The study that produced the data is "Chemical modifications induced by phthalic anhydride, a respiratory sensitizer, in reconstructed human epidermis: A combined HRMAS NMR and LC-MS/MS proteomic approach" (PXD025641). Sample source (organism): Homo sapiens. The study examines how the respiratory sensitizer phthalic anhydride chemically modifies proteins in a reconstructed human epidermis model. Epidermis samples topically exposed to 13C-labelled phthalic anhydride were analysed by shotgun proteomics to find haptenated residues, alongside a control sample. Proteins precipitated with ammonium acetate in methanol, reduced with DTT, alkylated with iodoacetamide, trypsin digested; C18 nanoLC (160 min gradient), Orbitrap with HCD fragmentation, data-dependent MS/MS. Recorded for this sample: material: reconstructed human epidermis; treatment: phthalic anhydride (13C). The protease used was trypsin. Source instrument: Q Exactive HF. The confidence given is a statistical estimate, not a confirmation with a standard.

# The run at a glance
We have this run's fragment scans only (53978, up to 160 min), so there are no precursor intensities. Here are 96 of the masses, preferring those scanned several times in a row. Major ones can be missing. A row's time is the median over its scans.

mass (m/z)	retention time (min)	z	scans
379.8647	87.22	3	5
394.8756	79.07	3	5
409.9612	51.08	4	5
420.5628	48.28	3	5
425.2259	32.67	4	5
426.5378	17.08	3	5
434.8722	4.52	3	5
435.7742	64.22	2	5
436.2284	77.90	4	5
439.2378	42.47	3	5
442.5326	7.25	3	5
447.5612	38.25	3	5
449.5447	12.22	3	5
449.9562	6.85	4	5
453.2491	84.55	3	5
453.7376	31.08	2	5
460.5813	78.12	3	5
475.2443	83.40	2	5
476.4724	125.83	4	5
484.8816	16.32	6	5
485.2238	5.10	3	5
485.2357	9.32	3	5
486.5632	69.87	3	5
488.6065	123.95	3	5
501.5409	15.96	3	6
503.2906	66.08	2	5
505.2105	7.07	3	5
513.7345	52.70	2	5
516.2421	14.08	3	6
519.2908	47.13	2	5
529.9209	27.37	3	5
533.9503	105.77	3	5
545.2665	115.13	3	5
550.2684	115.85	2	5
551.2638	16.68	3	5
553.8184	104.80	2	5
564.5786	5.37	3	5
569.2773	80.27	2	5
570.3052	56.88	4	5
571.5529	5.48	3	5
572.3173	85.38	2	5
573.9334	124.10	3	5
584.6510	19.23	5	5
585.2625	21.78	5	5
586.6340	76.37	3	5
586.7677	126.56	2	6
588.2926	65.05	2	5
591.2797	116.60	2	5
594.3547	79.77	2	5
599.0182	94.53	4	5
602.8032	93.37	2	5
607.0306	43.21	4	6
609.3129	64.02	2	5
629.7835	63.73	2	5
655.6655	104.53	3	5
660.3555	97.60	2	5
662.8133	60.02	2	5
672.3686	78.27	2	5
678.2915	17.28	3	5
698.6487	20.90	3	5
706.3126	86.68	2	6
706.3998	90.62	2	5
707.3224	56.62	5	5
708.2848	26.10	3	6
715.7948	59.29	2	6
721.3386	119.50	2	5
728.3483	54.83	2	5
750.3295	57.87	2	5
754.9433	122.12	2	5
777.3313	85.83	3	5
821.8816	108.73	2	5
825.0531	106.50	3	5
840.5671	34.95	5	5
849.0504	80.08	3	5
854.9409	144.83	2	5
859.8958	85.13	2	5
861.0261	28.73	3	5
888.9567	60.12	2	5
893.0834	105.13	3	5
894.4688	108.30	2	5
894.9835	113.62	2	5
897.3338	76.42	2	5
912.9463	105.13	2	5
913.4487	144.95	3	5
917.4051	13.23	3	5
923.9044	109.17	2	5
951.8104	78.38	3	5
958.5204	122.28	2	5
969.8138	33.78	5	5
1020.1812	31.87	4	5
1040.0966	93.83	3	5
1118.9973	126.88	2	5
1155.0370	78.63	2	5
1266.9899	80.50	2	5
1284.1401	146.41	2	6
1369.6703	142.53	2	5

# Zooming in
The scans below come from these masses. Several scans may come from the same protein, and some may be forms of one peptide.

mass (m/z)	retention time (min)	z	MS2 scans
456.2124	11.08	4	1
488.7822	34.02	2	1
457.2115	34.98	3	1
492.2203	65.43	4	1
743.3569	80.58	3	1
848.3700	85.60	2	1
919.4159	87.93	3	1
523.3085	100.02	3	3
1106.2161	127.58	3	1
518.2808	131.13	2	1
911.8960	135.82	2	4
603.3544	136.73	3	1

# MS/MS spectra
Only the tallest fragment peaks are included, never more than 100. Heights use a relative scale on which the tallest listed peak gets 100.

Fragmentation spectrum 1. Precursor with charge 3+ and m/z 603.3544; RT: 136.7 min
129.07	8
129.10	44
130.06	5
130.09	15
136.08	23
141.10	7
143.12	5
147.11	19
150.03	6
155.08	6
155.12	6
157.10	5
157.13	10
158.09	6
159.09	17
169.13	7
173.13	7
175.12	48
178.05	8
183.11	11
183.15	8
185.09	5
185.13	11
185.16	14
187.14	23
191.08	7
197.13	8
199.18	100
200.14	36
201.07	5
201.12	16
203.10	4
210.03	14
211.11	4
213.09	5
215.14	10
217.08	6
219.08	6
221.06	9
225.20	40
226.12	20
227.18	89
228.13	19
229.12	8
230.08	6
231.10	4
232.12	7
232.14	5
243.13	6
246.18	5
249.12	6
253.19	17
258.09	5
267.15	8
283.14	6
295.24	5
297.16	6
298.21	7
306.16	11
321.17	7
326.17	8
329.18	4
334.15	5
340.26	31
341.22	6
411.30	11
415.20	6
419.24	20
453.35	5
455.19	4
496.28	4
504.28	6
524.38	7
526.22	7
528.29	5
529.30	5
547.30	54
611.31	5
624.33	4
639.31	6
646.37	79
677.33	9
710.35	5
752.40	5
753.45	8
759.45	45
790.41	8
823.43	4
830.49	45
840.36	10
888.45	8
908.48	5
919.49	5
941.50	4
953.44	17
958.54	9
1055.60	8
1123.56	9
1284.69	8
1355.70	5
Top candidate: LIILAN(+0.98)GGPQALVQIMR - 95%
Assigned peaks: {"155.08": "int(GP)", "157.13": "int(LA-28)", "158.09": "y1-17", "175.12": "y1", "185.13": "int(LA)", "199.18": "a2", "200.14": "int(VQ-28)", "226.12": "int(PQ)", "227.18": "b2", "228.13": "int(VQ)", "230.08": "int(N(+0.98)GG)", "283.14": "int(GPQ)", "297.16": "int(PQA)", "298.21": "int(ILA)", "306.16": "y2", "340.26": "b3", "341.22": "int(LVQ)", "411.30": "int(IILA)", "419.24": "y3", "453.35": "b4", "524.38": "b5", "547.30": "y4", "646.37": "y5", "753.45": "b8", "759.45": "y6", "830.49": "y7", "958.54": "y8", "1055.60": "y9", "1355.70": "y13"}

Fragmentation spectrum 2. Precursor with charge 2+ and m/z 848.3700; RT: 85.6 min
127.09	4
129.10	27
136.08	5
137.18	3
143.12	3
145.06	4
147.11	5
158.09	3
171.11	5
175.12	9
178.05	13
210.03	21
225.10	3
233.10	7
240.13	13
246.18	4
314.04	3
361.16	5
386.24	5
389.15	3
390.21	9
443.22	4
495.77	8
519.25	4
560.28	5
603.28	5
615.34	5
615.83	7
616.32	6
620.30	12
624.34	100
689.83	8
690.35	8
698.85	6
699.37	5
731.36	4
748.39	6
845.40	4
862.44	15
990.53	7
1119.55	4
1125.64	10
Top candidate: KTEDMSDLPC(+57.02)ESQR - 60%
Assigned peaks: {"158.09": "y1-17", "175.12": "y1", "390.21": "y3", "519.25": "y4"}

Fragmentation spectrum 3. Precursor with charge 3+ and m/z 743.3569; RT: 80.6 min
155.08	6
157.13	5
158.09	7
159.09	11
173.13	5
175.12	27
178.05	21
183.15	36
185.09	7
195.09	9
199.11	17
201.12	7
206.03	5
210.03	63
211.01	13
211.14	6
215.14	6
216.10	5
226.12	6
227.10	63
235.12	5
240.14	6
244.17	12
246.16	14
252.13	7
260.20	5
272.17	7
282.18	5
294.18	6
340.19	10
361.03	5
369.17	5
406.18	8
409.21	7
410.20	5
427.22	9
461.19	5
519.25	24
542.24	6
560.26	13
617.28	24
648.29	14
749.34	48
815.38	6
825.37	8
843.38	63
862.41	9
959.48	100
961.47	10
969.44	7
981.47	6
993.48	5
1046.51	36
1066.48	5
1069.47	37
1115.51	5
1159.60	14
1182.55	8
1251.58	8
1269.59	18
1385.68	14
Top candidate: HGGPGPGGPEPELSPITEGSEAR - 99%
Assigned peaks: {"155.08": "int(GP)", "158.09": "y1-17", "173.13": "int(LS-28)", "175.12": "y1", "183.15": "int(PI-28)", "185.09": "int(SP)", "195.09": "b2", "199.11": "int(PE-28)", "201.12": "int(LS)", "211.14": "int(PI)", "215.14": "int(IT)", "227.10": "int(PE)", "246.16": "y2", "252.13": "int(PGP)", "340.19": "int(PEL)", "406.18": "b5", "519.25": "y5", "542.24": "b7-18", "560.26": "b7", "617.28": "b8", "648.29": "y6", "749.34": "y7", "815.38": "a10", "825.37": "b10-18", "843.38": "b10", "862.41": "y8", "959.48": "y9", "1046.51": "y10", "1069.47": "b12", "1159.60": "y11", "1182.55": "b13", "1251.58": "b14-18", "1269.59": "b14", "1385.68": "y13"}

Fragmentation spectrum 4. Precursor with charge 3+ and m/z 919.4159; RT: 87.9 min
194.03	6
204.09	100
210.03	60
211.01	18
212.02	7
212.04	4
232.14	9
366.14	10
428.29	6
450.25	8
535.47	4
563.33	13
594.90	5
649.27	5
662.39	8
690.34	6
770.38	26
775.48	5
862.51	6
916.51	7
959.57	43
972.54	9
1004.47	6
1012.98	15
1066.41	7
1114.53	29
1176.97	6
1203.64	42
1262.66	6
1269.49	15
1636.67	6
Top candidate: SSC(+57.02)GKEN(+730.26)TSDPSLVIAFGR selected as M+1 - 90%
Assigned peaks: {"204.09": "oxonium HexNAc", "232.14": "y2", "366.14": "oxonium HexHexNAc", "450.25": "y4", "563.33": "y5", "649.27": "b6", "662.39": "y6", "775.48": "y7", "862.51": "y8", "959.57": "y9", "1012.98": "Y0^2", "1066.41": "b10", "1114.53": "Y1^2", "1262.66": "y12"}

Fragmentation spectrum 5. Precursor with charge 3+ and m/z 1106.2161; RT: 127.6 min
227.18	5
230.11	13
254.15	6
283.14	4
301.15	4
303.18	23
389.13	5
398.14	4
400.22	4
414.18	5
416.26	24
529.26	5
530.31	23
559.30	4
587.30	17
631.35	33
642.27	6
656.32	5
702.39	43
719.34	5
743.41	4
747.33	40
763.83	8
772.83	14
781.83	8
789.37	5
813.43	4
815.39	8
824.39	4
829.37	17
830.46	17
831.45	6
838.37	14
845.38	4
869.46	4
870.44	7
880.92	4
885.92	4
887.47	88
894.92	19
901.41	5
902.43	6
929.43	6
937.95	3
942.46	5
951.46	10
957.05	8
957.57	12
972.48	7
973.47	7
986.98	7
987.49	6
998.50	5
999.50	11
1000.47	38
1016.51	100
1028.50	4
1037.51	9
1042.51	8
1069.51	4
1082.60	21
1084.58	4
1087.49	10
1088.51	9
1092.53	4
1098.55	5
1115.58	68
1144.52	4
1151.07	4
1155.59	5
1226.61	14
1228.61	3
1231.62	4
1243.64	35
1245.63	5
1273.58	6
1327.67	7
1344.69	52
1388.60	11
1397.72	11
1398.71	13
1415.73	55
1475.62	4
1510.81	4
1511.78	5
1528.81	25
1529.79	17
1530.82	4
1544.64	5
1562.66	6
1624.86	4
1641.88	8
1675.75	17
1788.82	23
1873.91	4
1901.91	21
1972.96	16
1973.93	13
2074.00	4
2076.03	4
Top candidate: VREAMC(+57.02)PGVSGEDSSLLLATQVEGQATNLQR - 99%
Assigned peaks: {"227.18": "int(LL)", "230.11": "int(TQ)", "254.15": "int(PGV)", "283.14": "int(ATQ-18)", "301.15": "int(ATQ)", "303.18": "y2", "389.13": "int(MC(+57.02)P)", "400.22": "int(ATQV)", "414.18": "b7-17^2", "416.26": "y3", "530.31": "y4", "559.30": "a5", "587.30": "b5", "631.35": "y5", "702.39": "y6", "747.33": "b6", "772.83": "b15-18^2", "781.83": "b15^2", "813.43": "y7-17", "829.37": "b16-18^2", "838.37": "b16^2", "869.46": "y8-18", "870.44": "y8-17", "885.92": "b17-18^2", "887.47": "y8", "894.92": "b17^2", "942.46": "b18-18^2", "951.46": "b18^2", "972.48": "a9", "973.47": "a9 iso1", "986.98": "b19^2", "998.50": "y9-18", "999.50": "y9-17", "1000.47": "b9", "1016.51": "y9", "1028.50": "b20-18^2", "1037.51": "b20^2", "1092.53": "b21-18^2", "1098.55": "y10-17", "1115.58": "y10", "1144.52": "b11", "1151.07": "b22^2", "1226.61": "y11-17", "1243.64": "y11", "1273.58": "b12", "1327.67": "y12-17", "1344.69": "y12", "1388.60": "b13", "1397.72": "y13-18", "1398.71": "y13-17", "1415.73": "y13", "1475.62": "b14", "1510.81": "y14-18", "1511.78": "y14-17", "1528.81": "y14", "1544.64": "b15-18", "1562.66": "b15", "1624.86": "y15-17", "1641.88": "y15", "1675.75": "b16", "1788.82": "b17", "1873.91": "a18", "1901.91": "b18", "1972.96": "b19", "2074.00": "b20"}

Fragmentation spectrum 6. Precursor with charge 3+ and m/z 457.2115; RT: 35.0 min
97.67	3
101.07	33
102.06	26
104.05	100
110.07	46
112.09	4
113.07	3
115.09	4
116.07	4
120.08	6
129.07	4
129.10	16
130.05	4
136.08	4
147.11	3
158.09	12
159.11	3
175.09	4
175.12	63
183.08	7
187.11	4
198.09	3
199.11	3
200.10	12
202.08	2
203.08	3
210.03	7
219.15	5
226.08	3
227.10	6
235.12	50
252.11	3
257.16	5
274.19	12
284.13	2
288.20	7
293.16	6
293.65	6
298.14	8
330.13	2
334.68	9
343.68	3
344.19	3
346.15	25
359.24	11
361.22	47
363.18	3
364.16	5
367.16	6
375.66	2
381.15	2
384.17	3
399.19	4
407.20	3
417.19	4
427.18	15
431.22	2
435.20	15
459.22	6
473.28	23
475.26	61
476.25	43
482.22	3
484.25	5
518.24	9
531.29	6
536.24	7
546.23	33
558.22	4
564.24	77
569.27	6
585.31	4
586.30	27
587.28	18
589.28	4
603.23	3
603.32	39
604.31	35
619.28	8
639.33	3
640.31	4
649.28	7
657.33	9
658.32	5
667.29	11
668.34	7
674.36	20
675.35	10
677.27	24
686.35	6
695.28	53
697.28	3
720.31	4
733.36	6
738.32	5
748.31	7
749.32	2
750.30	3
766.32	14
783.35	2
Top candidate: HPEAEMAQN(+0.98)SVR - 80%; else HPEAEMAQNSVR selected as M+1 - 5%
Assigned peaks, taking the likeliest candidate: {"101.07": "Q immonium", "102.06": "E immonium", "104.05": "M immonium", "110.07": "H immonium", "112.09": "R-17 immonium", "158.09": "y1-17", "159.11": "int(SV-28)", "175.09": "int(MA-28)", "175.12": "y1", "187.11": "int(SV)", "199.11": "int(PE-28)", "200.10": "int(AQ)", "203.08": "int(MA)", "227.10": "int(PE)", "235.12": "b2", "257.16": "y2-17", "274.19": "y2", "293.65": "y5-18^2", "298.14": "int(PEA)", "330.13": "int(EAE)", "344.19": "y3-17", "346.15": "b3-18", "361.22": "y3", "364.16": "b3", "407.20": "a4", "417.19": "b4-18", "427.18": "int(PEAE)", "435.20": "b4", "459.22": "y4-17", "476.25": "y4", "536.24": "a5", "546.23": "b5-18", "558.22": "int(PEAEM)", "564.24": "b5", "586.30": "y5-18", "587.28": "y5-17", "657.33": "y6-18", "667.29": "a6", "677.27": "b6-18", "695.28": "b6", "738.32": "a7", "748.31": "b7-18", "766.32": "b7"}

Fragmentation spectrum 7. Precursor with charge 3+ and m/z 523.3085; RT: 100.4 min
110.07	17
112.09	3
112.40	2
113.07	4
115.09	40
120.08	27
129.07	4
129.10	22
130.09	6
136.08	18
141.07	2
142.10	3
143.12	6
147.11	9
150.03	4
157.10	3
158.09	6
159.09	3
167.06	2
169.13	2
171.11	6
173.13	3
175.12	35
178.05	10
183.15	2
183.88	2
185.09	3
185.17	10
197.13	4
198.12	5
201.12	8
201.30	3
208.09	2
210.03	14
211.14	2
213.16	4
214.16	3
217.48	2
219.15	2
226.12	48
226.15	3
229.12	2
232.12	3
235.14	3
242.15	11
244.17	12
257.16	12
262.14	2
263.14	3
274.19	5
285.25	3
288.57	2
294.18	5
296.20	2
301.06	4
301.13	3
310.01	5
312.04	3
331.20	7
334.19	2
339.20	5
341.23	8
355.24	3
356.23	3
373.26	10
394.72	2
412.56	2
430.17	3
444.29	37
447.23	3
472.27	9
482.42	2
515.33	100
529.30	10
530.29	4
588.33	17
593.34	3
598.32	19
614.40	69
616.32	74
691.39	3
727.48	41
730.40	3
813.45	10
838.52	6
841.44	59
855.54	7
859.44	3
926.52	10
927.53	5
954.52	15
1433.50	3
Top candidate: RALMGSPQLVAAVVR - 99%
Assigned peaks: {"112.09": "R-17 immonium", "143.12": "int(VA-28)", "157.10": "int(SP-28)", "158.09": "y1-17", "171.11": "int(VA)", "175.12": "y1", "185.09": "int(SP)", "185.17": "int(LV-28)", "198.12": "int(PQ-28)", "213.16": "int(LV)", "214.16": "int(QL-28)", "226.12": "int(PQ)", "242.15": "int(QL)", "257.16": "y2-17", "274.19": "y2", "339.20": "int(PQL)", "355.24": "int(LVAA)", "356.23": "y3-17", "373.26": "y3", "444.29": "y4", "472.27": "b4", "515.33": "y5", "529.30": "b5", "588.33": "a6", "598.32": "b6-18", "614.40": "y6", "616.32": "b6", "727.48": "y7", "838.52": "y8-17", "841.44": "b8", "855.54": "y8", "954.52": "b9"}

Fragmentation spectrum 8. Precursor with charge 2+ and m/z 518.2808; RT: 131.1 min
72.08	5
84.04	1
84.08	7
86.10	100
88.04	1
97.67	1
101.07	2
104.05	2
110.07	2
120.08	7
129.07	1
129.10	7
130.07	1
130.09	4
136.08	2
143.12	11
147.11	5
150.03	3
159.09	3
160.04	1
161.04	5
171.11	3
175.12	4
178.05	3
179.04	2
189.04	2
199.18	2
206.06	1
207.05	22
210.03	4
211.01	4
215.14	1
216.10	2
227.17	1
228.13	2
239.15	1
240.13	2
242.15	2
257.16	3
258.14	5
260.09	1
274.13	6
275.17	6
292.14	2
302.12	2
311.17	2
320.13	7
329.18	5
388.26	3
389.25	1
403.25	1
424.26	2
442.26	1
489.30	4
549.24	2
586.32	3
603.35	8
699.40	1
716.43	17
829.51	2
Top candidate: SMTLNLQTK - 60%; else SMTLNLTQK - 35%
The peaks leave doubt about the order of one residue pair.
Assigned peaks, taking the likeliest candidate: {"84.04": "Q-17 immonium", "84.08": "K-17 immonium", "86.10": "L/I immonium", "101.07": "Q immonium", "104.05": "M immonium", "129.10": "y1-18", "130.09": "y1-17", "147.11": "y1", "215.14": "int(TL)", "228.13": "int(LN)", "242.15": "int(LQ)", "302.12": "b3-18", "311.17": "int(TLN-18)", "329.18": "int(TLN)", "442.26": "int(TLNL)", "489.30": "y4", "586.32": "y5-17", "603.35": "y5", "699.40": "y6-17", "716.43": "y6"}

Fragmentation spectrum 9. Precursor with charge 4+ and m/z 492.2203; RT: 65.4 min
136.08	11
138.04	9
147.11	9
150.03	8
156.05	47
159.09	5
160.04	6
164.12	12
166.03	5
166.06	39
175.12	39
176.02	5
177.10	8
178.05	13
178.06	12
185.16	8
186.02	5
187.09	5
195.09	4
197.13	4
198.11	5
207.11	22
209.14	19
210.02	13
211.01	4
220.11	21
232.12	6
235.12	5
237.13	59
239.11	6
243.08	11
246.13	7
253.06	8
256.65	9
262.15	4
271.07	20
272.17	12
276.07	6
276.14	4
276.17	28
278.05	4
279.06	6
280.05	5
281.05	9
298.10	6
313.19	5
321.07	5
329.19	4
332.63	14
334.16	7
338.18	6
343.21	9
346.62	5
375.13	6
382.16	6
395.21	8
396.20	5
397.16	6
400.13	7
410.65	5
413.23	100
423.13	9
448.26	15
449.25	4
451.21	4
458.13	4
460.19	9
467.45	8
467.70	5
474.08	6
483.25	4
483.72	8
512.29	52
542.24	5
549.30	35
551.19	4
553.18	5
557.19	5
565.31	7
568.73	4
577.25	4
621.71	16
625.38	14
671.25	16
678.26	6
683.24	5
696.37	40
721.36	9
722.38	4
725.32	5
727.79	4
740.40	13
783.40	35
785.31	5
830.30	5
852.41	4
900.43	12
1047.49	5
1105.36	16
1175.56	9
Top candidate: VHC(+57.02)C(+57.02)PHGAFC(+57.02)DLVHTR - 99%
Assigned peaks: {"175.12": "y1", "198.11": "y3-18^2", "207.11": "y3^2", "209.14": "a2", "237.13": "b2", "256.65": "y4^2", "276.17": "y2", "313.19": "y5^2", "338.18": "int(VHT)", "395.21": "y3-18", "396.20": "y3-17", "397.16": "b3", "413.23": "y3", "423.13": "int(FC(+57.02)D)", "458.13": "int(HC(+57.02)C(+57.02))", "460.19": "b8^2", "467.45": "y15^4", "467.70": "y15^4 iso1", "512.29": "y4", "557.19": "b4", "577.25": "y14^3", "625.38": "y5", "671.25": "b11^2", "727.79": "b12^2", "740.40": "y6", "900.43": "y7", "1047.49": "y8", "1175.56": "y10"}

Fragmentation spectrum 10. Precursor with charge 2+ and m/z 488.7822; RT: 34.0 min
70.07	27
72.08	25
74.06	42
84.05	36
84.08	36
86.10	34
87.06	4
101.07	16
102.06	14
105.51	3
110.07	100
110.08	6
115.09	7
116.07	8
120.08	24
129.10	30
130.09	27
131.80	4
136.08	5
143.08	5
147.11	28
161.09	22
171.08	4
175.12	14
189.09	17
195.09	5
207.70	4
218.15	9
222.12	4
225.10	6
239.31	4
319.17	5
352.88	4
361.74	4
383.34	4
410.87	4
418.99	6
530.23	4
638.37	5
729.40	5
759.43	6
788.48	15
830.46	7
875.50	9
Top candidate: unidentified

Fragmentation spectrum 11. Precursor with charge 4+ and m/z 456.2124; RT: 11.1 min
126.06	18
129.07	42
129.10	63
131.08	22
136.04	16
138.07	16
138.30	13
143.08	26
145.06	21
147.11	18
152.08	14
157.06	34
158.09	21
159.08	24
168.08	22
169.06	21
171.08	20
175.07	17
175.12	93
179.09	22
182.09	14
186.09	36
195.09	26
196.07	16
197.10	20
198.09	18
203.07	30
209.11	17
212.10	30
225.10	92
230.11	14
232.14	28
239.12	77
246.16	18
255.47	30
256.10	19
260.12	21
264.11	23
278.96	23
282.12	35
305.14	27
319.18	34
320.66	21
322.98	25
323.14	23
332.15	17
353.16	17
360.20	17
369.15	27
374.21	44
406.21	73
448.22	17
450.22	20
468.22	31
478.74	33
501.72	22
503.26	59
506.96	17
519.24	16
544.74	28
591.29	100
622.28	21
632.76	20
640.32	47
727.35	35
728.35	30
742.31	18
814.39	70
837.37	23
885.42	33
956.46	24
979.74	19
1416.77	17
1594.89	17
Top candidate: GAEVTYMNM(+15.99)TAYNKGR - 30%
Assigned peaks: {"129.07": "b2", "158.09": "y1-17", "175.12": "y1", "230.11": "a3", "232.14": "y2", "319.18": "y5^2", "478.74": "y8^2", "956.46": "y8"}

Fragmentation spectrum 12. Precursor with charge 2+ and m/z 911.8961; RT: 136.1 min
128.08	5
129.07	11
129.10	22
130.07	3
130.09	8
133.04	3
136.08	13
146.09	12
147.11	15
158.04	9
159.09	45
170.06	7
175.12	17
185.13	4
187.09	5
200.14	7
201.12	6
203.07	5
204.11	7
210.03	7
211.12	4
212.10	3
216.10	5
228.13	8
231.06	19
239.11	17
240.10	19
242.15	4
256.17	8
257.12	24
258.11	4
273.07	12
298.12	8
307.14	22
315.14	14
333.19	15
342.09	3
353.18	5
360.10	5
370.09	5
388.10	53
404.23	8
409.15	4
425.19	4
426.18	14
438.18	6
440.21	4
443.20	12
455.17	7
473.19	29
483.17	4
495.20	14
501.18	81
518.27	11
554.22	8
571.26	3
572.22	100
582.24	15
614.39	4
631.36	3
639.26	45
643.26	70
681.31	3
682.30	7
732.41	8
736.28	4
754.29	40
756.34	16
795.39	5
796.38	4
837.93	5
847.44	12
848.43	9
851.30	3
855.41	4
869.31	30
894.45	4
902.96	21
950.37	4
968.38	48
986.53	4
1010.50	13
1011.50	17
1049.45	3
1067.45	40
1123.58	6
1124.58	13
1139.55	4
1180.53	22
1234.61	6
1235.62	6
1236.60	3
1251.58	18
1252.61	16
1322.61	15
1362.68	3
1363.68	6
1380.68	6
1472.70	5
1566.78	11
Top candidate: no reliable match

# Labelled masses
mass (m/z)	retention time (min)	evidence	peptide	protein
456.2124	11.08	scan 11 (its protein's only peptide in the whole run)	GAEVTYMNM(+15.99)TAYNKGR (only a guess)	PLD5, if the peptide is right (rests on one peptide)
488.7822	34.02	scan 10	unlabelled	-
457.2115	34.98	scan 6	HPEAEMAQN(+0.98)SVR (modification uncertain)	JUP
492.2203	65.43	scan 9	VHC(+57.02)C(+57.02)PHGAFC(+57.02)DLVHTR	GRN
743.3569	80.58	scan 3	HGGPGPGGPEPELSPITEGSEAR	PPP1R13L
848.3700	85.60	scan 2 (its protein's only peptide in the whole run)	KTEDMSDLPC(+57.02)ESQR (uncertain)	POC1B, if the peptide is right (rests on one peptide)
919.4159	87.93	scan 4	SSC(+57.02)GKEN(+730.26)TSDPSLVIAFGR selected as M+1	LAMP1
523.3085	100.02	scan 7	RALMGSPQLVAAVVR	JUP
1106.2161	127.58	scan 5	VREAMC(+57.02)PGVSGEDSSLLLATQVEGQATNLQR	JUP
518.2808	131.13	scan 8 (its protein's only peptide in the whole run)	SMTLNLQTK (uncertain)	LRRC7, if the peptide is right (rests on one peptide)
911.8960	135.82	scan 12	unlabelled	-
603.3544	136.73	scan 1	LIILAN(+0.98)GGPQALVQIMR	JUP

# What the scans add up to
- Scans 1, 5, 6 and 7: 4 peptides of Junction plakoglobin (JUP, P14923). These scans cover residues 85-115, 177-191, 304-320 and 466-477 of its 745 residues.